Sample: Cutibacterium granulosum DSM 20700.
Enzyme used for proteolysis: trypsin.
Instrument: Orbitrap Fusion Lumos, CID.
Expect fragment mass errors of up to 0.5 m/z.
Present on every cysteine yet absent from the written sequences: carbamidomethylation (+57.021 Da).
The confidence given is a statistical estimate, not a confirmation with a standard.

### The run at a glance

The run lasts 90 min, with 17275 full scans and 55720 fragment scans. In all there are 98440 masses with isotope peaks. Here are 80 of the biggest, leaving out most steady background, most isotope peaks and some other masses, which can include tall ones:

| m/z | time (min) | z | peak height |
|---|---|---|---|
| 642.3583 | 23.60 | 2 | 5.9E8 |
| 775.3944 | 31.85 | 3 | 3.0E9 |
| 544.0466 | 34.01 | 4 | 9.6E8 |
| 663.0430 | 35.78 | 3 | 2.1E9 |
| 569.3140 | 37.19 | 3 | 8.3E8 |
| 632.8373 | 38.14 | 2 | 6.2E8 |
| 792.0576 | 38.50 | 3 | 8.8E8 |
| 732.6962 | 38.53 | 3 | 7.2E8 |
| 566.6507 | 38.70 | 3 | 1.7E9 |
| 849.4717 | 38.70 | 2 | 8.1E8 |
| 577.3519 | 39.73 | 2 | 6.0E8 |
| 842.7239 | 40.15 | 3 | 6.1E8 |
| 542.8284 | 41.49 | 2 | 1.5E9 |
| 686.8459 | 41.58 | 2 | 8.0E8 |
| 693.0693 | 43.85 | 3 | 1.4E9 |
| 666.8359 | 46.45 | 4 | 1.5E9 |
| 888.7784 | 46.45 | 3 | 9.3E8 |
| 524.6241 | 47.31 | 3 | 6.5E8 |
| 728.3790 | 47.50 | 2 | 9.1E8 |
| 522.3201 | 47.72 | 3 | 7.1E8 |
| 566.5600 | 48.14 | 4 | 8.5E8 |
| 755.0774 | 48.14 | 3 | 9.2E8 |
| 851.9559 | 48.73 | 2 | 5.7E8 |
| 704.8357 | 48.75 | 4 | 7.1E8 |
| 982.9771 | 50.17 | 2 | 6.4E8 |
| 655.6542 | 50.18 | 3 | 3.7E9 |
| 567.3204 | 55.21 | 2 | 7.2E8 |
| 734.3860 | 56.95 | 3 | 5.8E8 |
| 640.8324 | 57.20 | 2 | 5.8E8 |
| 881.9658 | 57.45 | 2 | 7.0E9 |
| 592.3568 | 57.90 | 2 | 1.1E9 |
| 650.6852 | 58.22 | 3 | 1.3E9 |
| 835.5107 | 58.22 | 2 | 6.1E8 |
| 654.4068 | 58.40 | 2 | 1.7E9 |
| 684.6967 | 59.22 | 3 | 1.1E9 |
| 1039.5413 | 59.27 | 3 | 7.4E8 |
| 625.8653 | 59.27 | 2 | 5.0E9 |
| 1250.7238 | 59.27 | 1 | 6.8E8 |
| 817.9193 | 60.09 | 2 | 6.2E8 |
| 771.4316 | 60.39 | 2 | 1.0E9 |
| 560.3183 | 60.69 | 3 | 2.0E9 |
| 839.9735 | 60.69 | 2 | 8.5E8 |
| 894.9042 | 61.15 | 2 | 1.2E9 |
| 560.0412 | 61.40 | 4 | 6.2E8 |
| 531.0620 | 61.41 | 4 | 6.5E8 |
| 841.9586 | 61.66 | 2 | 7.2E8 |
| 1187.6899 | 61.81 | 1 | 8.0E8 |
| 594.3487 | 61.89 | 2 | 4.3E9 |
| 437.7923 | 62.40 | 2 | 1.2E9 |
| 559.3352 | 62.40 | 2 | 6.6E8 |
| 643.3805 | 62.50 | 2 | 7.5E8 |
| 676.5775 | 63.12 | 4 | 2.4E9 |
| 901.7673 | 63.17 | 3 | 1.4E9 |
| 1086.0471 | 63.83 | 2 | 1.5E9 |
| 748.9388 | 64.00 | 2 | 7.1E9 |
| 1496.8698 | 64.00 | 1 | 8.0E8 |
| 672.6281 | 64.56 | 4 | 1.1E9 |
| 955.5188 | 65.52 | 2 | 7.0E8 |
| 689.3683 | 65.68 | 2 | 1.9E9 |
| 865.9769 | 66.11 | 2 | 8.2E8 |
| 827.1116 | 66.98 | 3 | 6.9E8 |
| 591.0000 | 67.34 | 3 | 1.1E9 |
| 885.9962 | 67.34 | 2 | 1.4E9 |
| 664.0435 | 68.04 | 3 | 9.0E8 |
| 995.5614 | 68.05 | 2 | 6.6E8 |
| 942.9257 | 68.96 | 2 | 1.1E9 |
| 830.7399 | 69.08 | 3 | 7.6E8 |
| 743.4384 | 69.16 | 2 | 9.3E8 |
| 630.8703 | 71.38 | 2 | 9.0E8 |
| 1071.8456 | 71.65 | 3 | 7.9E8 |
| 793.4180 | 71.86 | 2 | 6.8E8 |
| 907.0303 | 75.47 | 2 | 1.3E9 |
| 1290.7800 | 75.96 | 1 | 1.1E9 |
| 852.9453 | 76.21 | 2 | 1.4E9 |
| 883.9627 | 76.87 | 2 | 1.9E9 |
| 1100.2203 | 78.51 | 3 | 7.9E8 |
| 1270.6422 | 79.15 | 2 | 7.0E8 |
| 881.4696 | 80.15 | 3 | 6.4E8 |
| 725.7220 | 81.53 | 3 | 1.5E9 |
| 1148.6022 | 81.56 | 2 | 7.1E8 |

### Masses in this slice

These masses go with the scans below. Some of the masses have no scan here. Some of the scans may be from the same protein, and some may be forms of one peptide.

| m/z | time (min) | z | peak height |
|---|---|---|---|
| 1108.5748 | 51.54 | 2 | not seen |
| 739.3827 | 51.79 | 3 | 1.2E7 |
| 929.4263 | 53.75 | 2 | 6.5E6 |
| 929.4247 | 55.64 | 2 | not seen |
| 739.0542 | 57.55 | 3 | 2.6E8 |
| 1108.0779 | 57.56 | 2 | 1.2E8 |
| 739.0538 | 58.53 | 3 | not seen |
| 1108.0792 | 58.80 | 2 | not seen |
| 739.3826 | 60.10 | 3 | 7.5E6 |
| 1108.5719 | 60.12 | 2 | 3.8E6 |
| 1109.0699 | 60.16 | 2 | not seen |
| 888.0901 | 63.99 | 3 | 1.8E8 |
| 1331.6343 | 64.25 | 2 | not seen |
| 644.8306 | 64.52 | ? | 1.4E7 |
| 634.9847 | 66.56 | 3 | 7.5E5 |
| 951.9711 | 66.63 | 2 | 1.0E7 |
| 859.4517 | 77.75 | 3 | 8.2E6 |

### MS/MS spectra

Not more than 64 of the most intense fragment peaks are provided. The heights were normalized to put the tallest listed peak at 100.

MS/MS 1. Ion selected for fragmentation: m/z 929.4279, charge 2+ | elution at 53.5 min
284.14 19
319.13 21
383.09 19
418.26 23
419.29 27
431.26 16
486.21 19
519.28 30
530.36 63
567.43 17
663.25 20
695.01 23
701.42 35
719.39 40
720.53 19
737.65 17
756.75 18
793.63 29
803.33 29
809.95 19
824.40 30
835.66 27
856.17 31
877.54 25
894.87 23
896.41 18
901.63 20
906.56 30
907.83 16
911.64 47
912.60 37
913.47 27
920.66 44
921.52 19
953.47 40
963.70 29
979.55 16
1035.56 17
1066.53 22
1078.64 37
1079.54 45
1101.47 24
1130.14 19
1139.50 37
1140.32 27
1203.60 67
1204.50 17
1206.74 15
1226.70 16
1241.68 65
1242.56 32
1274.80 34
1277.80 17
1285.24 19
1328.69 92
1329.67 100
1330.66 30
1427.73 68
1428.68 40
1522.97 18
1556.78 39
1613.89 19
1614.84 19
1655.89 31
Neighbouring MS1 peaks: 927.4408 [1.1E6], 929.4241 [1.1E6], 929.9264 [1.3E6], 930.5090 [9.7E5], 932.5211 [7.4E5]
Top hit: FPGEVSYDEDSITVDGK
Estimated probability: 0.99
Also possible: none
Protein: Glyceraldehyde-3-phosphate dehydrogenase (H641_06730, U1EWK7)
Peak assignments:
284.14 19 b3-H2O
319.13 21 y3
383.09 19 none
418.26 23 y4
419.29 27 none
431.26 16 b4
486.21 19 none
519.28 30 y5
530.36 63 b5
567.43 17 none
663.25 20 none
695.01 23 none
701.42 35 y7-H2O
719.39 40 y7
720.53 19 y7 13C
737.65 17 none
756.75 18 none
793.63 29 none
803.33 29 none
809.95 19 none
824.40 30 none
835.66 27 none
856.17 31 y16(2+)
877.54 25 b8-H2O
894.87 23 none
896.41 18 none
901.63 20 none
906.56 30 none
907.83 16 none
911.64 47 none
912.60 37 none
913.47 27 none
920.66 44 parent-H2O(2+)
921.52 19 none
953.47 40 none
963.70 29 none
979.55 16 none
1035.56 17 none
1066.53 22 none
1078.64 37 y10
1079.54 45 none
1101.47 24 none
1130.14 19 none
1139.50 37 b10
1140.32 27 b10 13C
1203.60 67 none
1204.50 17 none
1206.74 15 none
1226.70 16 b11
1241.68 65 y11
1242.56 32 y11 13C
1274.80 34 none
1277.80 17 none
1285.24 19 none
1328.69 92 y12
1329.67 100 none
1330.66 30 none
1427.73 68 y13
1428.68 40 y13 13C
1522.97 18 none
1556.78 39 y14
1613.89 19 y15
1614.84 19 y15 13C
1655.89 31 none

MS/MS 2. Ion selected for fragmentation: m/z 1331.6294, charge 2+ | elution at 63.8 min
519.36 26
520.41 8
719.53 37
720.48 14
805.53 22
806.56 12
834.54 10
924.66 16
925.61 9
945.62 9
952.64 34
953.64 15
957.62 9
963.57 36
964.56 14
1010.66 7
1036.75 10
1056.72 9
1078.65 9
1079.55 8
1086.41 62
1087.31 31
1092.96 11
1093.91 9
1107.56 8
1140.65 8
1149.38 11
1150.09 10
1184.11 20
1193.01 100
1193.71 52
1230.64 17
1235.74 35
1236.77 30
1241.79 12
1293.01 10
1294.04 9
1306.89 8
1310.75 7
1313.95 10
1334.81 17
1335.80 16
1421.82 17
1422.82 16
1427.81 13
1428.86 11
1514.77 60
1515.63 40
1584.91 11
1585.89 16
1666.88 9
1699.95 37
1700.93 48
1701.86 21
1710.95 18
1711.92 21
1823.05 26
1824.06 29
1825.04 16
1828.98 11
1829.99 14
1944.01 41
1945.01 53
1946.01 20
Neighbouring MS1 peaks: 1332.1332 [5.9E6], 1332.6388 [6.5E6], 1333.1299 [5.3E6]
Against scan 1, this peptide measures about 804.40 Da heavier. Recurring here: that scan's y5, y7, y10, y11 and y13. Shifted by that mass: scan 1's b4 to 1235.74 (b11 here), b5 to 1334.81 (b12 here), b10 to 1944.01 (b17 here).
Top hit: YDSILGRFPGEVSYDEDSITVDGK
Estimated probability: 0.99
Also possible: none
Protein: Glyceraldehyde-3-phosphate dehydrogenase (H641_06730, U1EWK7)
Peak assignments:
519.36 26 y5
520.41 8 y5 13C
719.53 37 y7
720.48 14 y7 13C
805.53 22 b7
806.56 12 b7 13C
834.54 10 y8
924.66 16 a8
925.61 9 none
945.62 9 y9-H2O
952.64 34 b8
953.64 15 b8 13C
957.62 9 none
963.57 36 y9
964.56 14 y9 13C
1010.66 7 none
1036.75 10 none
1056.72 9 none
1078.65 9 y10
1079.55 8 none
1086.41 62 none
1087.31 31 none
1092.96 11 none
1093.91 9 none
1107.56 8 none
1140.65 8 none
1149.38 11 y21(2+)
1150.09 10 none
1184.11 20 none
1193.01 100 y22(2+)
1193.71 52 none
1230.64 17 none
1235.74 35 b11
1236.77 30 b11 13C
1241.79 12 y11
1293.01 10 none
1294.04 9 none
1306.89 8 a12
1310.75 7 y12-H2O
1313.95 10 none
1334.81 17 b12
1335.80 16 b12 13C
1421.82 17 b13
1422.82 16 b13 13C
1427.81 13 y13
1428.86 11 y13 13C
1514.77 60 none
1515.63 40 none
1584.91 11 b14
1585.89 16 none
1666.88 9 none
1699.95 37 b15
1700.93 48 b15 13C
1701.86 21 none
1710.95 18 y16
1711.92 21 y16 13C
1823.05 26 none
1824.06 29 none
1825.04 16 none
1828.98 11 b16
1829.99 14 b16 13C
1944.01 41 b17
1945.01 53 b17 13C
1946.01 20 none

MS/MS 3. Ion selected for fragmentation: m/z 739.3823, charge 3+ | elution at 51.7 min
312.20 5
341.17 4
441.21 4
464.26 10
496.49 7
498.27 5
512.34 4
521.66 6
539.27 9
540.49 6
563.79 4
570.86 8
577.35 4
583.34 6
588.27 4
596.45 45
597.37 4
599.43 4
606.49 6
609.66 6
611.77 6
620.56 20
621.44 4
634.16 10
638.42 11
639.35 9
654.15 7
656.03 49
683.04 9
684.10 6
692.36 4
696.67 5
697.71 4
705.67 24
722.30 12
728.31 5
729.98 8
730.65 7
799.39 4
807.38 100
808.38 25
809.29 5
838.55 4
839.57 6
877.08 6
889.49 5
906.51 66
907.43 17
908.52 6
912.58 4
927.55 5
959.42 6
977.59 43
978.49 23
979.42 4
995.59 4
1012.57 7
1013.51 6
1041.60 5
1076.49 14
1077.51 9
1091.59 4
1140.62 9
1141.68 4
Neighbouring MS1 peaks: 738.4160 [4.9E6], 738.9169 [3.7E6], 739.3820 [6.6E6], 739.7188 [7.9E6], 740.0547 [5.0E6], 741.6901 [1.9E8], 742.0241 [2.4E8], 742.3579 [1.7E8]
Top hit: ALKDQGADLEVVAVN[+0.9840]DLTDTK
Estimated probability: 0.98
Also possible: none
Protein: Glyceraldehyde-3-phosphate dehydrogenase (H641_06730, U1EWK7)
Peak assignments:
312.20 5 none
341.17 4 none
441.21 4 none
464.26 10 y4
496.49 7 none
498.27 5 none
512.34 4 none
521.66 6 none
539.27 9 b5-NH3 or y10(2+)
540.49 6 none
563.79 4 none
570.86 8 b11(2+)
577.35 4 y5
583.34 6 none
588.27 4 y11(2+)
596.45 45 none
597.37 4 none
599.43 4 none
606.49 6 none
609.66 6 none
611.77 6 none
620.56 20 b12(2+)
621.44 4 none
634.16 10 none
638.42 11 none
639.35 9 none
654.15 7 none
656.03 49 b13(2+)
683.04 9 none
684.10 6 none
692.36 4 y6
696.67 5 none
697.71 4 none
705.67 24 b14(2+)
722.30 12 none
728.31 5 none
729.98 8 none
730.65 7 none
799.39 4 b8
807.38 100 y7
808.38 25 y7 13C
809.29 5 none
838.55 4 none
839.57 6 none
877.08 6 b17(2+)
889.49 5 none
906.51 66 y8
907.43 17 y8 13C
908.52 6 none
912.58 4 b9
927.55 5 b18(2+)
959.42 6 none
977.59 43 y9
978.49 23 y9 13C
979.42 4 none
995.59 4 none
1012.57 7 none
1013.51 6 none
1041.60 5 b10
1076.49 14 y10
1077.51 9 y10 13C
1091.59 4 none
1140.62 9 b11
1141.68 4 b11 13C

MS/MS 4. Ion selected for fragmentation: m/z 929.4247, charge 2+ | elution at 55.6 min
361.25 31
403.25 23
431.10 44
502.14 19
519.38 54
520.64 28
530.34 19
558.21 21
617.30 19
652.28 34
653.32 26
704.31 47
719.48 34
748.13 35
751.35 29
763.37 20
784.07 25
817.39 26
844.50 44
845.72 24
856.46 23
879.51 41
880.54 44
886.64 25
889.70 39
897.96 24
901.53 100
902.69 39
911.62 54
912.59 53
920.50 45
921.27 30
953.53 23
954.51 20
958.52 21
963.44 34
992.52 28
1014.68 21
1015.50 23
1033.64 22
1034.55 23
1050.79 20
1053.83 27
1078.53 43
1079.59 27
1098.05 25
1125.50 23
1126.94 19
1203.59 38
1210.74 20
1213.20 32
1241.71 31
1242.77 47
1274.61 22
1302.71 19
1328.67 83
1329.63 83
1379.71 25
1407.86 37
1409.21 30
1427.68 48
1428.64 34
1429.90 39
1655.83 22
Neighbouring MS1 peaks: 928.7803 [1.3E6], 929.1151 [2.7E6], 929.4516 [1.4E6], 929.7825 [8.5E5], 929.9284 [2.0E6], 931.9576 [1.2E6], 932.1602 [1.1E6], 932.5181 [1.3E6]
The same precursor as scan 1, but 2 min later. The peaks in common include that scan's b4, b5, y5, y7, y10, y11, y12 and y13.
Top hit: FPGEVSYDEDSITVDGK
Estimated probability: 0.90
Also possible: none
Protein: Glyceraldehyde-3-phosphate dehydrogenase (H641_06730, U1EWK7)
Peak assignments:
361.25 31 none
403.25 23 a4
431.10 44 b4
502.14 19 y5-NH3 or a5
519.38 54 y5
520.64 28 none
530.34 19 b5
558.21 21 none
617.30 19 b6
652.28 34 none
653.32 26 none
704.31 47 none
719.48 34 y7
748.13 35 none
751.35 29 none
763.37 20 none
784.07 25 none
817.39 26 y8-NH3
844.50 44 none
845.72 24 none
856.46 23 none
879.51 41 none
880.54 44 none
886.64 25 none
889.70 39 none
897.96 24 none
901.53 100 none
902.69 39 none
911.62 54 none
912.59 53 none
920.50 45 parent-H2O(2+)
921.27 30 none
953.53 23 none
954.51 20 none
958.52 21 none
963.44 34 y9
992.52 28 none
1014.68 21 none
1015.50 23 none
1033.64 22 none
1034.55 23 none
1050.79 20 none
1053.83 27 none
1078.53 43 y10
1079.59 27 y10 13C
1098.05 25 none
1125.50 23 none
1126.94 19 none
1203.59 38 none
1210.74 20 none
1213.20 32 none
1241.71 31 y11
1242.77 47 none
1274.61 22 none
1302.71 19 none
1328.67 83 y12
1329.63 83 y12 13C
1379.71 25 none
1407.86 37 none
1409.21 30 none
1427.68 48 y13
1428.64 34 y13 13C
1429.90 39 none
1655.83 22 none

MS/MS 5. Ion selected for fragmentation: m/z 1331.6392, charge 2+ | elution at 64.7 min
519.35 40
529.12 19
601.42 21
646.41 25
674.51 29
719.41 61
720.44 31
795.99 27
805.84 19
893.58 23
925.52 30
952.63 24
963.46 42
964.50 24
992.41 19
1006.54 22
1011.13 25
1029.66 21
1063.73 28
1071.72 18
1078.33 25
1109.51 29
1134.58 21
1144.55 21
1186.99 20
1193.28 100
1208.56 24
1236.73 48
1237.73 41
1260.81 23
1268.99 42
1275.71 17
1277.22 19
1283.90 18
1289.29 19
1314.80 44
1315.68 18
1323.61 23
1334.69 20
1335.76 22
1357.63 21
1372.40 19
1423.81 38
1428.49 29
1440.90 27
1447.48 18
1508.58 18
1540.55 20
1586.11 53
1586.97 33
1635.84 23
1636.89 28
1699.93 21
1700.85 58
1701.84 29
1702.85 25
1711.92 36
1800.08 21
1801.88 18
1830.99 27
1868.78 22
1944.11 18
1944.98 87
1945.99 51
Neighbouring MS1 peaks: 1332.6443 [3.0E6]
Same precursor as scan 2. The peaks in common include scan 2's b8, b12, b15, b17, y5, y7, y9 and y10.
Top hit: YDSILGRFPGEVSYDEDSITVDGK
Estimated probability: 0.90
Also possible: none
Protein: Glyceraldehyde-3-phosphate dehydrogenase (H641_06730, U1EWK7)
Peak assignments:
519.35 40 y5
529.12 19 none
601.42 21 none
646.41 25 none
674.51 29 none
719.41 61 y7
720.44 31 y7 13C
795.99 27 none
805.84 19 none
893.58 23 none
925.52 30 none
952.63 24 b8
963.46 42 y9
964.50 24 y9 13C
992.41 19 none
1006.54 22 none
1011.13 25 none
1029.66 21 none
1063.73 28 none
1071.72 18 none
1078.33 25 y10
1109.51 29 none
1134.58 21 none
1144.55 21 none
1186.99 20 none
1193.28 100 none
1208.56 24 none
1236.73 48 none
1237.73 41 none
1260.81 23 none
1268.99 42 none
1275.71 17 none
1277.22 19 none
1283.90 18 none
1289.29 19 none
1314.80 44 none
1315.68 18 none
1323.61 23 none
1334.69 20 b12
1335.76 22 none
1357.63 21 none
1372.40 19 none
1423.81 38 none
1428.49 29 none
1440.90 27 none
1447.48 18 none
1508.58 18 none
1540.55 20 none
1586.11 53 none
1586.97 33 none
1635.84 23 none
1636.89 28 none
1699.93 21 b15
1700.85 58 none
1701.84 29 none
1702.85 25 none
1711.92 36 none
1800.08 21 none
1801.88 18 none
1830.99 27 none
1868.78 22 none
1944.11 18 b17
1944.98 87 none
1945.99 51 none

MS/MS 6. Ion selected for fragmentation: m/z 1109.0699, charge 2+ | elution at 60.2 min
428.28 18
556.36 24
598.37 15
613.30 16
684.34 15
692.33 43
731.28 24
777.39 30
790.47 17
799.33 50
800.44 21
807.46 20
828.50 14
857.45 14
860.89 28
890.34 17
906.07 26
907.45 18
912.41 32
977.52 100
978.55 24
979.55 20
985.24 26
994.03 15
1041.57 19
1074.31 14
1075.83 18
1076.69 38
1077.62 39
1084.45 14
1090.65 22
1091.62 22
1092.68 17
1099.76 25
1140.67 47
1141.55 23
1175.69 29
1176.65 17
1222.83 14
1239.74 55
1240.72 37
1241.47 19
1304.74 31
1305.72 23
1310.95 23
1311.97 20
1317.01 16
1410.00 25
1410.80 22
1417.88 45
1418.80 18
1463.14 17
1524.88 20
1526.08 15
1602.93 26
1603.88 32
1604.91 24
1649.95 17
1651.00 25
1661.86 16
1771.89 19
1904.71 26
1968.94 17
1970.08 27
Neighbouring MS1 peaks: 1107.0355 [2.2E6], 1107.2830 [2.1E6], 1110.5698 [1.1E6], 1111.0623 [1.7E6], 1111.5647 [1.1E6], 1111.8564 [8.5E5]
Top hit: ALKDQGADLEVVAVN[+0.9840]DLTDTK at M+1
Estimated probability: 0.90
Also possible: none
Protein: Glyceraldehyde-3-phosphate dehydrogenase (H641_06730, U1EWK7)
Peak assignments:
428.28 18 b4
556.36 24 b5
598.37 15 none
613.30 16 b6
684.34 15 b7
692.33 43 y6
731.28 24 none
777.39 30 none
790.47 17 y7-NH3
799.33 50 b8
800.44 21 b8 13C
807.46 20 y7
828.50 14 none
857.45 14 none
860.89 28 none
890.34 17 none
906.07 26 none
907.45 18 none
912.41 32 b9
977.52 100 y9
978.55 24 y9 13C
979.55 20 none
985.24 26 b19(2+)
994.03 15 none
1041.57 19 b10
1074.31 14 none
1075.83 18 none
1076.69 38 y10
1077.62 39 none
1084.45 14 none
1090.65 22 none
1091.62 22 none
1092.68 17 none
1099.76 25 parent-H2O(2+)
1140.67 47 b11
1141.55 23 b11 13C
1175.69 29 y11
1176.65 17 y11 13C
1222.83 14 b12-NH3
1239.74 55 b12
1240.72 37 b12 13C
1241.47 19 none
1304.74 31 y12
1305.72 23 y12 13C
1310.95 23 b13
1311.97 20 b13 13C
1317.01 16 none
1410.00 25 b14
1410.80 22 none
1417.88 45 y13
1418.80 18 y13 13C
1463.14 17 none
1524.88 20 b15
1526.08 15 b15 13C
1602.93 26 none
1603.88 32 y15
1604.91 24 y15 13C
1649.95 17 none
1651.00 25 none
1661.86 16 none
1771.89 19 y17-NH3
1904.71 26 none
1968.94 17 b19
1970.08 27 none

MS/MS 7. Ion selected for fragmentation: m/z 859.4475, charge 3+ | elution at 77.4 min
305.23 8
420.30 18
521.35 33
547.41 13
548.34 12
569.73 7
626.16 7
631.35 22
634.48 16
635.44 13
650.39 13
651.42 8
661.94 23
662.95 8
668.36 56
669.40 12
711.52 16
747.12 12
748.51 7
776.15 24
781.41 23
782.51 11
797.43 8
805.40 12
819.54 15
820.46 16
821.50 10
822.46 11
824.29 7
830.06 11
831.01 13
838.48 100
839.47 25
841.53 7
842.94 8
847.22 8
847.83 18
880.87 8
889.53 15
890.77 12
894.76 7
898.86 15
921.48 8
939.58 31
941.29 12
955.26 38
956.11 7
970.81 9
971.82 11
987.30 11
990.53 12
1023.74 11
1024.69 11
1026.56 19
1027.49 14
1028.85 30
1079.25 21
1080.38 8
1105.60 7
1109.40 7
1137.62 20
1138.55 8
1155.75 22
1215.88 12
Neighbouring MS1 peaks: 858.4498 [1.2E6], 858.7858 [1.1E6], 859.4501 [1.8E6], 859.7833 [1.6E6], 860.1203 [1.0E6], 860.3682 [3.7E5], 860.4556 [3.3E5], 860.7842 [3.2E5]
Top hit: NLPWKDLGVDIAVESTGLFTDGTK
Estimated probability: 0.99
Also possible: none
Protein: Glyceraldehyde-3-phosphate dehydrogenase (H641_06730, U1EWK7)
Peak assignments:
305.23 8 y3
420.30 18 y4
521.35 33 y5
547.41 13 none
548.34 12 none
569.73 7 none
626.16 7 none
631.35 22 none
634.48 16 none
635.44 13 none
650.39 13 y6-H2O
651.42 8 none
661.94 23 b12(2+)
662.95 8 none
668.36 56 y6
669.40 12 y6 13C
711.52 16 none
747.12 12 none
748.51 7 none
776.15 24 b14(2+)
781.41 23 y7
782.51 11 y7 13C
797.43 8 none
805.40 12 none
819.54 15 b15(2+)
820.46 16 y8-H2O
821.50 10 none
822.46 11 none
824.29 7 none
830.06 11 none
831.01 13 none
838.48 100 y8
839.47 25 y8 13C
841.53 7 none
842.94 8 none
847.22 8 none
847.83 18 none
880.87 8 none
889.53 15 b17-H2O(2+)
890.77 12 none
894.76 7 none
898.86 15 b17(2+)
921.48 8 y9-H2O
939.58 31 y9
941.29 12 none
955.26 38 b18(2+)
956.11 7 none
970.81 9 none
971.82 11 none
987.30 11 none
990.53 12 none
1023.74 11 b9
1024.69 11 none
1026.56 19 y10
1027.49 14 y10 13C
1028.85 30 b19(2+)
1079.25 21 b20(2+)
1080.38 8 none
1105.60 7 none
1109.40 7 none
1137.62 20 y11-H2O
1138.55 8 none
1155.75 22 y11
1215.88 12 b23(2+)

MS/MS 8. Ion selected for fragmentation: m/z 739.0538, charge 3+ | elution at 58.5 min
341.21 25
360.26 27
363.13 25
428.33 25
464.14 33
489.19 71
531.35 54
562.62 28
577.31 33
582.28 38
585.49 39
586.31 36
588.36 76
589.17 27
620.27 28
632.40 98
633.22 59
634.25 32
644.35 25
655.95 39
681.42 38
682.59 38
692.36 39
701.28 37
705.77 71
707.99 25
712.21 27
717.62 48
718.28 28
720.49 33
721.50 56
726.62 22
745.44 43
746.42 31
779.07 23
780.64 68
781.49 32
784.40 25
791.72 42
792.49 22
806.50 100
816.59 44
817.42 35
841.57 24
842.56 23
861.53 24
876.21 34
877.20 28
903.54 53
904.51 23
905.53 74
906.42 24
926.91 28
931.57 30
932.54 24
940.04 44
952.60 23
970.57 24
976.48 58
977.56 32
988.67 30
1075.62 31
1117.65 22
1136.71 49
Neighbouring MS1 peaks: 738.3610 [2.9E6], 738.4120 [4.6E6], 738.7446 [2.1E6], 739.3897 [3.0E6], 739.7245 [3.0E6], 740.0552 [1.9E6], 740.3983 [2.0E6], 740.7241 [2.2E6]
Relative to scan 3, this peptide measures about 0.99 Da lighter. Recurring here: scan 3's b12(2+), b13(2+), b14(2+), y4, y5 and y6.
Top hit: ALKDQGADLEVVAVNDLTDTK
Estimated probability: 0.90
Also possible: none
Protein: Glyceraldehyde-3-phosphate dehydrogenase (H641_06730, U1EWK7)
Peak assignments:
341.21 25 none
360.26 27 none
363.13 25 y3
428.33 25 b4
464.14 33 y4
489.19 71 none
531.35 54 none
562.62 28 none
577.31 33 y5
582.28 38 none
585.49 39 none
586.31 36 none
588.36 76 none
589.17 27 none
620.27 28 b12(2+)
632.40 98 none
633.22 59 none
634.25 32 none
644.35 25 none
655.95 39 b13(2+)
681.42 38 none
682.59 38 none
692.36 39 y6
701.28 37 none
705.77 71 b14(2+)
707.99 25 none
712.21 27 none
717.62 48 none
718.28 28 none
720.49 33 none
721.50 56 none
726.62 22 none
745.44 43 none
746.42 31 none
779.07 23 none
780.64 68 none
781.49 32 none
784.40 25 none
791.72 42 none
792.49 22 none
806.50 100 y7
816.59 44 none
817.42 35 none
841.57 24 none
842.56 23 none
861.53 24 none
876.21 34 none
877.20 28 none
903.54 53 none
904.51 23 none
905.53 74 y8
906.42 24 y8 13C
926.91 28 b18(2+)
931.57 30 none
932.54 24 none
940.04 44 none
952.60 23 none
970.57 24 none
976.48 58 y9
977.56 32 y9 13C
988.67 30 none
1075.62 31 y10
1117.65 22 none
1136.71 49 none

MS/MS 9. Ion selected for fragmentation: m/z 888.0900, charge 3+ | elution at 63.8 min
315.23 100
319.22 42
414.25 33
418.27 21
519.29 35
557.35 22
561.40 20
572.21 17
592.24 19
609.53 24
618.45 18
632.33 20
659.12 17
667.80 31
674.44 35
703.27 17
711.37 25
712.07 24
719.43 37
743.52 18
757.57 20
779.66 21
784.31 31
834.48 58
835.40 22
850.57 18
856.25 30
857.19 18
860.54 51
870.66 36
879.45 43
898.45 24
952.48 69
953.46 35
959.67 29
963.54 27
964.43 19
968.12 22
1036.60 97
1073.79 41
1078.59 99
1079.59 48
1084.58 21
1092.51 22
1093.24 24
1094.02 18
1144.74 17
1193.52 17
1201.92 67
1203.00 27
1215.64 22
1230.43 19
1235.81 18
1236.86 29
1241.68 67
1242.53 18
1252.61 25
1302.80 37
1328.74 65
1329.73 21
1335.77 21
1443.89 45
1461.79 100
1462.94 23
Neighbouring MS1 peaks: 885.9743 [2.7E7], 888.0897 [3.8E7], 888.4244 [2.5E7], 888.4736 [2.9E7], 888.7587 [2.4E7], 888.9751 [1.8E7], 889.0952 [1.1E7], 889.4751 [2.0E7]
Same neutral mass as scan 2, in a different charge state and at about the same time. The peaks in common include that scan's b8, y5, y7, y8, y9, y10 and y11.
Top hit: YDSILGRFPGEVSYDEDSITVDGK
Estimated probability: 0.99
Also possible: none
Protein: Glyceraldehyde-3-phosphate dehydrogenase (H641_06730, U1EWK7)
Peak assignments:
315.23 100 none
319.22 42 y3
414.25 33 none
418.27 21 y4
519.29 35 y5
557.35 22 none
561.40 20 none
572.21 17 none
592.24 19 b5
609.53 24 none
618.45 18 b11(2+)
632.33 20 y6
659.12 17 b12-H2O(2+)
667.80 31 b12(2+)
674.44 35 none
703.27 17 none
711.37 25 b13(2+)
712.07 24 none
719.43 37 y7
743.52 18 none
757.57 20 none
779.66 21 none
784.31 31 none
834.48 58 y8
835.40 22 y8 13C
850.57 18 b15(2+)
856.25 30 y16(2+)
857.19 18 none
860.54 51 none
870.66 36 none
879.45 43 none
898.45 24 none
952.48 69 b8
953.46 35 b8 13C
959.67 29 none
963.54 27 y9
964.43 19 y9 13C
968.12 22 none
1036.60 97 none
1073.79 41 none
1078.59 99 y10
1079.59 48 y10 13C
1084.58 21 none
1092.51 22 y20(2+)
1093.24 24 none
1094.02 18 none
1144.74 17 none
1193.52 17 none
1201.92 67 none
1203.00 27 none
1215.64 22 none
1230.43 19 b22(2+)
1235.81 18 none
1236.86 29 none
1241.68 67 y11
1242.53 18 y11 13C
1252.61 25 none
1302.80 37 none
1328.74 65 y12
1329.73 21 y12 13C
1335.77 21 none
1443.89 45 none
1461.79 100 none
1462.94 23 none

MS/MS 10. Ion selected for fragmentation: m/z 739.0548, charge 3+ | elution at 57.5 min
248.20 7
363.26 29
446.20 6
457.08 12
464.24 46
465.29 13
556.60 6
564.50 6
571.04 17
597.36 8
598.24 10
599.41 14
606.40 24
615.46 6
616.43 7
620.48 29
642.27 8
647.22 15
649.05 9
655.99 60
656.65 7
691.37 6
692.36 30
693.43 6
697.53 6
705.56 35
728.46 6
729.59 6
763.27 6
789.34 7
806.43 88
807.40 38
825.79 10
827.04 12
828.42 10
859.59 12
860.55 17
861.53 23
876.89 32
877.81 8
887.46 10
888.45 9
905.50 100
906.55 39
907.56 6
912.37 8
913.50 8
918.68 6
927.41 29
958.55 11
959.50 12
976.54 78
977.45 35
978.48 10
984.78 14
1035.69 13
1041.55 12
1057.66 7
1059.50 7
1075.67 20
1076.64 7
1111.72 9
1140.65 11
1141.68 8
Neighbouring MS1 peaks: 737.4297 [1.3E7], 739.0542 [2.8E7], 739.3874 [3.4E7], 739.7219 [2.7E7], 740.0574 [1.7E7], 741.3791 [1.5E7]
The same precursor as scan 8. Recurring here: scan 8's b14(2+), y3, y4, y6, y7, y8, y9 and y10.
Top hit: ALKDQGADLEVVAVNDLTDTK
Estimated probability: 0.99
Also possible: none
Protein: Glyceraldehyde-3-phosphate dehydrogenase (H641_06730, U1EWK7)
Peak assignments:
248.20 7 y2
363.26 29 y3
446.20 6 y4-H2O
457.08 12 b9(2+)
464.24 46 y4
465.29 13 y4 13C
556.60 6 none
564.50 6 none
571.04 17 b11(2+)
597.36 8 none
598.24 10 none
599.41 14 none
606.40 24 none
615.46 6 none
616.43 7 none
620.48 29 b12(2+)
642.27 8 none
647.22 15 none
649.05 9 none
655.99 60 b13(2+)
656.65 7 none
691.37 6 none
692.36 30 y6
693.43 6 y6 13C
697.53 6 none
705.56 35 b14(2+)
728.46 6 none
729.59 6 none
763.27 6 none
789.34 7 y7-NH3
806.43 88 y7
807.40 38 y7 13C
825.79 10 none
827.04 12 none
828.42 10 none
859.59 12 none
860.55 17 none
861.53 23 none
876.89 32 b17(2+)
877.81 8 none
887.46 10 y8-H2O
888.45 9 none
905.50 100 y8
906.55 39 y8 13C
907.56 6 none
912.37 8 b9
913.50 8 none
918.68 6 none
927.41 29 b18(2+)
958.55 11 y9-H2O
959.50 12 y9-NH3
976.54 78 y9
977.45 35 y9 13C
978.48 10 none
984.78 14 b19(2+)
1035.69 13 none
1041.55 12 b10
1057.66 7 y10-H2O
1059.50 7 none
1075.67 20 y10
1076.64 7 y10 13C
1111.72 9 none
1140.65 11 b11
1141.68 8 b11 13C

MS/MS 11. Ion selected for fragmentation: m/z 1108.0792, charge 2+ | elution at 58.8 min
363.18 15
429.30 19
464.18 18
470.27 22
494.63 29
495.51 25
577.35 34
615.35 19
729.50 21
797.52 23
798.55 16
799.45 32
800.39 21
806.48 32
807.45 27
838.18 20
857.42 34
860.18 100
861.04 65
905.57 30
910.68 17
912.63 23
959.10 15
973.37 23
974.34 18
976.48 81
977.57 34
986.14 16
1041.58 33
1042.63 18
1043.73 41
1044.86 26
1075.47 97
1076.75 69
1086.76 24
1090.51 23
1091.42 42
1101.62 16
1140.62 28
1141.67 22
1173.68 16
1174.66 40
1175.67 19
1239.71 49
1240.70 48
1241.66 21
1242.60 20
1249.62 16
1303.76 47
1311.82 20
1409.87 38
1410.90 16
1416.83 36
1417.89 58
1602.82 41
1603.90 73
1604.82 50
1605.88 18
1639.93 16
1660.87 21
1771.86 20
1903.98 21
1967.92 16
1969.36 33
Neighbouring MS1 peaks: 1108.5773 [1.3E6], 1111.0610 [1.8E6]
The same neutral mass as scan 10, at another charge. Recurring here: scan 10's b10, b11, y3, y4, y7, y8, y9 and y10.
Top hit: ALKDQGADLEVVAVNDLTDTK
Estimated probability: 0.99
Also possible: none
Protein: Glyceraldehyde-3-phosphate dehydrogenase (H641_06730, U1EWK7)
Peak assignments:
363.18 15 y3
429.30 19 none
464.18 18 y4
470.27 22 none
494.63 29 none
495.51 25 none
577.35 34 y5
615.35 19 none
729.50 21 none
797.52 23 none
798.55 16 none
799.45 32 b8
800.39 21 b8 13C
806.48 32 y7
807.45 27 none
838.18 20 none
857.42 34 none
860.18 100 none
861.04 65 none
905.57 30 y8
910.68 17 none
912.63 23 b9
959.10 15 none
973.37 23 none
974.34 18 none
976.48 81 y9
977.57 34 y9 13C
986.14 16 none
1041.58 33 b10
1042.63 18 b10 13C
1043.73 41 none
1044.86 26 none
1075.47 97 y10
1076.75 69 none
1086.76 24 none
1090.51 23 none
1091.42 42 none
1101.62 16 none
1140.62 28 b11
1141.67 22 b11 13C
1173.68 16 none
1174.66 40 y11
1175.67 19 y11 13C
1239.71 49 b12
1240.70 48 b12 13C
1241.66 21 none
1242.60 20 none
1249.62 16 none
1303.76 47 y12
1311.82 20 none
1409.87 38 b14
1410.90 16 b14 13C
1416.83 36 y13
1417.89 58 none
1602.82 41 y15
1603.90 73 none
1604.82 50 none
1605.88 18 none
1639.93 16 none
1660.87 21 none
1771.86 20 none
1903.98 21 none
1967.92 16 b19
1969.36 33 none

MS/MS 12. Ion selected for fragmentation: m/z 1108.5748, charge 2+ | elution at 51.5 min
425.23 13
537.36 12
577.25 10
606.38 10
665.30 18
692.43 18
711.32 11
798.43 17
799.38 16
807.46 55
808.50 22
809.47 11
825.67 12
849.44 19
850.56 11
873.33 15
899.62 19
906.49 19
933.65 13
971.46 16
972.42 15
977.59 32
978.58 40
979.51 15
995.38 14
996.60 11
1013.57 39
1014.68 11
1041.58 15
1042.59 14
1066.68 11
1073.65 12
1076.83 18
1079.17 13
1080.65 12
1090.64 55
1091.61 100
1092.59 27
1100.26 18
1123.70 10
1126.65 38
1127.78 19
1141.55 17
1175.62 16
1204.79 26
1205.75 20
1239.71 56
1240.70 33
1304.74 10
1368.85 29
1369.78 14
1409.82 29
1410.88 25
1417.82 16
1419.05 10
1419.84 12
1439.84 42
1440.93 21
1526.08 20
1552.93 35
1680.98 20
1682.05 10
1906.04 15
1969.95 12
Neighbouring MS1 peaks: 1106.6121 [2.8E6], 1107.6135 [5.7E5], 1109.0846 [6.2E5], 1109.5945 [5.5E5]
Same neutral mass as scan 3, at another charge and at about the same time. The peaks in common include scan 3's b10, y5, y6, y7, y8 and y9.
Top hit: ALKDQGADLEVVAVN[+0.9840]DLTDTK
Estimated probability: 0.90
Also possible: none
Protein: Glyceraldehyde-3-phosphate dehydrogenase (H641_06730, U1EWK7)
Peak assignments:
425.23 13 none
537.36 12 none
577.25 10 y5
606.38 10 none
665.30 18 none
692.43 18 y6
711.32 11 none
798.43 17 none
799.38 16 none
807.46 55 y7
808.50 22 y7 13C
809.47 11 none
825.67 12 none
849.44 19 none
850.56 11 none
873.33 15 none
899.62 19 none
906.49 19 y8
933.65 13 none
971.46 16 none
972.42 15 none
977.59 32 y9
978.58 40 none
979.51 15 none
995.38 14 none
996.60 11 none
1013.57 39 a10
1014.68 11 none
1041.58 15 b10
1042.59 14 none
1066.68 11 none
1073.65 12 none
1076.83 18 none
1079.17 13 none
1080.65 12 none
1090.64 55 none
1091.61 100 none
1092.59 27 none
1100.26 18 none
1123.70 10 b11-NH3
1126.65 38 none
1127.78 19 none
1141.55 17 none
1175.62 16 y11
1204.79 26 none
1205.75 20 none
1239.71 56 b12
1240.70 33 b12 13C
1304.74 10 y12
1368.85 29 none
1369.78 14 none
1409.82 29 b14
1410.88 25 b14 13C
1417.82 16 y13
1419.05 10 none
1419.84 12 none
1439.84 42 none
1440.93 21 none
1526.08 20 none
1552.93 35 none
1680.98 20 none
1682.05 10 none
1906.04 15 none
1969.95 12 none

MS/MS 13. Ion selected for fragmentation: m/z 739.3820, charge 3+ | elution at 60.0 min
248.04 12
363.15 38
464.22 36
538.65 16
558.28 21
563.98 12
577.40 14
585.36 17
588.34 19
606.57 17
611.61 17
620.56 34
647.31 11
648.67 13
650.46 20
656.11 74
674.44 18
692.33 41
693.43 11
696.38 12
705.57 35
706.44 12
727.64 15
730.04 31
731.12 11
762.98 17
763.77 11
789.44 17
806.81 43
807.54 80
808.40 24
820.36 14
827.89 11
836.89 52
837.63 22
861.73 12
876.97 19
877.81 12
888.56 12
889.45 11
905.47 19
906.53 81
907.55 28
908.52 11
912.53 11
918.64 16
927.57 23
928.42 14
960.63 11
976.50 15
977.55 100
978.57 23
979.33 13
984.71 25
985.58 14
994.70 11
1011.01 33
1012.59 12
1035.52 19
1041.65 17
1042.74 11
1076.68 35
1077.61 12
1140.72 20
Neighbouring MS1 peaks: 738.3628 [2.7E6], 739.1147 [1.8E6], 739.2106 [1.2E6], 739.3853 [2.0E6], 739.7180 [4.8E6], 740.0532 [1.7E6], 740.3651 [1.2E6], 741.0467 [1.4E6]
The same precursor as scan 3, but 8 min later. The peaks in common include that scan's y4, y5, y6, y7, y8, y9, y10 and y11(2+).
Top hit: ALKDQGADLEVVAVN[+0.9840]DLTDTK
Estimated probability: 0.98
Also possible: none
Protein: Glyceraldehyde-3-phosphate dehydrogenase (H641_06730, U1EWK7)
Peak assignments:
248.04 12 y2
363.15 38 y3
464.22 36 y4
538.65 16 none
558.28 21 none
563.98 12 none
577.40 14 y5
585.36 17 none
588.34 19 y11(2+)
606.57 17 none
611.61 17 b12-H2O(2+)
620.56 34 b12(2+)
647.31 11 none
648.67 13 none
650.46 20 none
656.11 74 b13(2+)
674.44 18 y6-H2O
692.33 41 y6
693.43 11 y6 13C
696.38 12 none
705.57 35 b14(2+)
706.44 12 none
727.64 15 none
730.04 31 none
731.12 11 none
762.98 17 b15(2+)
763.77 11 none
789.44 17 y7-H2O
806.81 43 none
807.54 80 y7
808.40 24 y7 13C
820.36 14 b16(2+)
827.89 11 none
836.89 52 none
837.63 22 none
861.73 12 none
876.97 19 b17(2+)
877.81 12 none
888.56 12 y8-H2O
889.45 11 none
905.47 19 none
906.53 81 y8
907.55 28 y8 13C
908.52 11 none
912.53 11 b9
918.64 16 none
927.57 23 b18(2+)
928.42 14 none
960.63 11 none
976.50 15 none
977.55 100 y9
978.57 23 y9 13C
979.33 13 none
984.71 25 none
985.58 14 none
994.70 11 none
1011.01 33 none
1012.59 12 none
1035.52 19 b20(2+)
1041.65 17 b10
1042.74 11 b10 13C
1076.68 35 y10
1077.61 12 y10 13C
1140.72 20 b11

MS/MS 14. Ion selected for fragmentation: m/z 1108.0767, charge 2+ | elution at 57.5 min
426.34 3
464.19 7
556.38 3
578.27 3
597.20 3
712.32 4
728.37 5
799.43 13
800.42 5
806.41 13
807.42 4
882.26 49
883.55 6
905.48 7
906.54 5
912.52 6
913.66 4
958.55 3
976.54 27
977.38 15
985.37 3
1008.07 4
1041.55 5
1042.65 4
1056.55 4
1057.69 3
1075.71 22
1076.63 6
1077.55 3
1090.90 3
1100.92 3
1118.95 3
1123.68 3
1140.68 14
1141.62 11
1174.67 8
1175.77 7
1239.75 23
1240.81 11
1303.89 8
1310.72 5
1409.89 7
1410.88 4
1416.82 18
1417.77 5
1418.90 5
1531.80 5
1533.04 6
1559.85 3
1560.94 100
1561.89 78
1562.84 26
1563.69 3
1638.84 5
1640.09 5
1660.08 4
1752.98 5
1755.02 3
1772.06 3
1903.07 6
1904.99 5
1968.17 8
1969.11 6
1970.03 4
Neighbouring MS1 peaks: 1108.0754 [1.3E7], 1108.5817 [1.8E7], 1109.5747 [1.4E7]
The same neutral mass as scan 8, at another charge. Recurring here: scan 8's y4, y7, y8, y9 and y10.
Top hit: ALKDQGADLEVVAVNDLTDTK
Estimated probability: 0.99
Also possible: none
Protein: Glyceraldehyde-3-phosphate dehydrogenase (H641_06730, U1EWK7)
Peak assignments:
426.34 3 none
464.19 7 y4
556.38 3 b5
578.27 3 none
597.20 3 none
712.32 4 none
728.37 5 none
799.43 13 b8
800.42 5 b8 13C
806.41 13 y7
807.42 4 y7 13C
882.26 49 none
883.55 6 none
905.48 7 y8
906.54 5 y8 13C
912.52 6 b9
913.66 4 b9 13C
958.55 3 y9-H2O
976.54 27 y9
977.38 15 y9 13C
985.37 3 none
1008.07 4 none
1041.55 5 b10
1042.65 4 b10 13C
1056.55 4 none
1057.69 3 none
1075.71 22 y10
1076.63 6 y10 13C
1077.55 3 none
1090.90 3 none
1100.92 3 none
1118.95 3 none
1123.68 3 b11-NH3
1140.68 14 b11
1141.62 11 b11 13C
1174.67 8 y11
1175.77 7 y11 13C
1239.75 23 b12
1240.81 11 b12 13C
1303.89 8 y12
1310.72 5 b13
1409.89 7 b14
1410.88 4 b14 13C
1416.82 18 y13
1417.77 5 y13 13C
1418.90 5 none
1531.80 5 y14
1533.04 6 none
1559.85 3 none
1560.94 100 none
1561.89 78 none
1562.84 26 none
1563.69 3 none
1638.84 5 b16
1640.09 5 none
1660.08 4 none
1752.98 5 none
1755.02 3 none
1772.06 3 none
1903.07 6 y18
1904.99 5 none
1968.17 8 b19
1969.11 6 b19 13C
1970.03 4 none

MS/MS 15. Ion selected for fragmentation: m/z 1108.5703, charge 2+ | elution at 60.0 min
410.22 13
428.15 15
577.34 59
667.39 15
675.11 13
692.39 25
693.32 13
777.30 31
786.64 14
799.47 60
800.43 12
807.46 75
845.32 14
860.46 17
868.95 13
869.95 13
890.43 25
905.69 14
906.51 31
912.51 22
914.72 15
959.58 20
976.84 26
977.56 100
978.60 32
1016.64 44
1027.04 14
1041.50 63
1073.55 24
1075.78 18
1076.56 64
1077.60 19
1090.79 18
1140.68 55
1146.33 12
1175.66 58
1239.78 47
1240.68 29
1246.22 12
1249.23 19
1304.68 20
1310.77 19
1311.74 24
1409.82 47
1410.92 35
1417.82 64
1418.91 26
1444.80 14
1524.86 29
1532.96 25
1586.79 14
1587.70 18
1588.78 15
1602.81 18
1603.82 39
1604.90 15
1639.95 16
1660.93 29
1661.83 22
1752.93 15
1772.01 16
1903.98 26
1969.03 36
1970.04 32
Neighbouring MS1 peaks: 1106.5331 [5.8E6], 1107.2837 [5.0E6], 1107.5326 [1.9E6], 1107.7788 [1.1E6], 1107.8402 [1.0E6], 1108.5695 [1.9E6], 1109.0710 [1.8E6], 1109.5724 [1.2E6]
The same neutral mass as scan 3, at another charge, but 8 min later. The peaks in common include that scan's b10, b11, y5, y6, y7, y8, y9 and y10.
Top hit: ALKDQGADLEVVAVN[+0.9840]DLTDTK
Estimated probability: 0.98
Also possible: none
Protein: Glyceraldehyde-3-phosphate dehydrogenase (H641_06730, U1EWK7)
Peak assignments:
410.22 13 b4-H2O
428.15 15 none
577.34 59 y5
667.39 15 b7-NH3
675.11 13 none
692.39 25 y6
693.32 13 y6 13C
777.30 31 none
786.64 14 none
799.47 60 b8
800.43 12 b8 13C
807.46 75 y7
845.32 14 none
860.46 17 none
868.95 13 none
869.95 13 none
890.43 25 none
905.69 14 none
906.51 31 y8
912.51 22 b9
914.72 15 none
959.58 20 y9-H2O
976.84 26 none
977.56 100 y9
978.60 32 y9 13C
1016.64 44 y19(2+)
1027.04 14 none
1041.50 63 b10
1073.55 24 none
1075.78 18 none
1076.56 64 y10
1077.60 19 y10 13C
1090.79 18 none
1140.68 55 b11
1146.33 12 none
1175.66 58 y11
1239.78 47 b12
1240.68 29 b12 13C
1246.22 12 none
1249.23 19 none
1304.68 20 y12
1310.77 19 b13
1311.74 24 none
1409.82 47 b14
1410.92 35 b14 13C
1417.82 64 y13
1418.91 26 y13 13C
1444.80 14 none
1524.86 29 b15
1532.96 25 y14
1586.79 14 y15-NH3
1587.70 18 none
1588.78 15 none
1602.81 18 none
1603.82 39 y15
1604.90 15 y15 13C
1639.95 16 b16
1660.93 29 y16
1661.83 22 y16 13C
1752.93 15 b17
1772.01 16 y17-NH3
1903.98 26 y18
1969.03 36 b19
1970.04 32 b19 13C

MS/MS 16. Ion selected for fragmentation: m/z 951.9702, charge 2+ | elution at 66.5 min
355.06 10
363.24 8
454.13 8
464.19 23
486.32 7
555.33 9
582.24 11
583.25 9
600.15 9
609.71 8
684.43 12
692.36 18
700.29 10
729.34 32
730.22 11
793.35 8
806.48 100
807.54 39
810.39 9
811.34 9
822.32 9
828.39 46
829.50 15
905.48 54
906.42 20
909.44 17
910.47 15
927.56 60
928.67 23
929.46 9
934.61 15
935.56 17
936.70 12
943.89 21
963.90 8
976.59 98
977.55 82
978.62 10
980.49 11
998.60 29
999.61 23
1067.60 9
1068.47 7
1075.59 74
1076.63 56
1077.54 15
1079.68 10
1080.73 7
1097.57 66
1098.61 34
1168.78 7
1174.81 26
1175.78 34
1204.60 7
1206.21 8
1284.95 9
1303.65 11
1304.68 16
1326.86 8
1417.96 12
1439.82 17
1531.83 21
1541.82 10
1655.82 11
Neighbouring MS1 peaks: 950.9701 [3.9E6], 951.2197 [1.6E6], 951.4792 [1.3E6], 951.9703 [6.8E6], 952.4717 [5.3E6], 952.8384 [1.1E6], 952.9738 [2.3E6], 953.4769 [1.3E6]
Compared with scan 14, the neutral mass is about 312.21 Da lighter. The peaks in common include that scan's y4, y7, y8, y9, y10, y11, y12 and y14. Shifted by that mass: that scan's b10 to 729.34 (b7 here), b11 to 828.39 (b8 here), b12 to 927.56 (b9 here), b13 to 998.60 (b10 here), b14 to 1097.57 (b11 here).
Top hit: DQGADLEVVAVNDLTDTK
Estimated probability: 0.99
Also possible: none
Protein: Glyceraldehyde-3-phosphate dehydrogenase (H641_06730, U1EWK7)
Peak assignments:
355.06 10 b4-NH3
363.24 8 y3
454.13 8 none
464.19 23 y4
486.32 7 none
555.33 9 none
582.24 11 b6-H2O
583.25 9 none
600.15 9 none
609.71 8 none
684.43 12 none
692.36 18 y6
700.29 10 none
729.34 32 b7
730.22 11 b7 13C
793.35 8 none
806.48 100 y7
807.54 39 y7 13C
810.39 9 b8-H2O
811.34 9 none
822.32 9 none
828.39 46 b8
829.50 15 b8 13C
905.48 54 y8
906.42 20 y8 13C
909.44 17 b9-H2O
910.47 15 none
927.56 60 b9
928.67 23 b9 13C
929.46 9 none
934.61 15 none
935.56 17 none
936.70 12 none
943.89 21 none
963.90 8 none
976.59 98 y9
977.55 82 none
978.62 10 none
980.49 11 b10-H2O
998.60 29 b10
999.61 23 b10 13C
1067.60 9 none
1068.47 7 none
1075.59 74 y10
1076.63 56 y10 13C
1077.54 15 none
1079.68 10 none
1080.73 7 none
1097.57 66 b11
1098.61 34 b11 13C
1168.78 7 none
1174.81 26 y11
1175.78 34 none
1204.60 7 none
1206.21 8 none
1284.95 9 none
1303.65 11 y12
1304.68 16 none
1326.86 8 none
1417.96 12 none
1439.82 17 b14
1531.83 21 y14
1541.82 10 none
1655.82 11 b16

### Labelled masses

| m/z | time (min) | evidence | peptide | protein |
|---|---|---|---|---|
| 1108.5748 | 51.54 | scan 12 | ALKDQGADLEVVAVN[+0.9840]DLTDTK | Glyceraldehyde-3-phosphate dehydrogenase (U1EWK7) |
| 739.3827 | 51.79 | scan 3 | ALKDQGADLEVVAVN[+0.9840]DLTDTK | Glyceraldehyde-3-phosphate dehydrogenase (U1EWK7) |
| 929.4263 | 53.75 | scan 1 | FPGEVSYDEDSITVDGK | Glyceraldehyde-3-phosphate dehydrogenase (U1EWK7) |
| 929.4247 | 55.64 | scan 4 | FPGEVSYDEDSITVDGK | Glyceraldehyde-3-phosphate dehydrogenase (U1EWK7) |
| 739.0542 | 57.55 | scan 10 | ALKDQGADLEVVAVNDLTDTK | Glyceraldehyde-3-phosphate dehydrogenase (U1EWK7) |
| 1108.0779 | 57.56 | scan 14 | ALKDQGADLEVVAVNDLTDTK | Glyceraldehyde-3-phosphate dehydrogenase (U1EWK7) |
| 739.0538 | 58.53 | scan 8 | ALKDQGADLEVVAVNDLTDTK | Glyceraldehyde-3-phosphate dehydrogenase (U1EWK7) |
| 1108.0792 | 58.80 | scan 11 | ALKDQGADLEVVAVNDLTDTK | Glyceraldehyde-3-phosphate dehydrogenase (U1EWK7) |
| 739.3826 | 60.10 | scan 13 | ALKDQGADLEVVAVN[+0.9840]DLTDTK | Glyceraldehyde-3-phosphate dehydrogenase (U1EWK7) |
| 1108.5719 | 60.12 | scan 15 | ALKDQGADLEVVAVN[+0.9840]DLTDTK | Glyceraldehyde-3-phosphate dehydrogenase (U1EWK7) |
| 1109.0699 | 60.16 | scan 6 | ALKDQGADLEVVAVN[+0.9840]DLTDTK at M+1 | Glyceraldehyde-3-phosphate dehydrogenase (U1EWK7) |
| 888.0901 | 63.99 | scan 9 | YDSILGRFPGEVSYDEDSITVDGK | Glyceraldehyde-3-phosphate dehydrogenase (U1EWK7) |
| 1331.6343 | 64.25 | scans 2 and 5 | YDSILGRFPGEVSYDEDSITVDGK | Glyceraldehyde-3-phosphate dehydrogenase (U1EWK7) |
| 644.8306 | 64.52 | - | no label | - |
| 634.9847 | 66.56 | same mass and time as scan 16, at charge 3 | DQGADLEVVAVNDLTDTK | Glyceraldehyde-3-phosphate dehydrogenase (U1EWK7) |
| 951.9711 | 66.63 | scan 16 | DQGADLEVVAVNDLTDTK | Glyceraldehyde-3-phosphate dehydrogenase (U1EWK7) |
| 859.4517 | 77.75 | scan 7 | NLPWKDLGVDIAVESTGLFTDGTK | Glyceraldehyde-3-phosphate dehydrogenase (U1EWK7) |

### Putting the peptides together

- Scans 1, 2, 3, 4, 5, 6, 7, 8, 9, 10, 11, 12, 13, 14, 15 and 16: 5 peptides of Glyceraldehyde-3-phosphate dehydrogenase (H641_06730, U1EWK7). These scans cover residues 20-40, 48-71 and 83-106 of its 335 residues.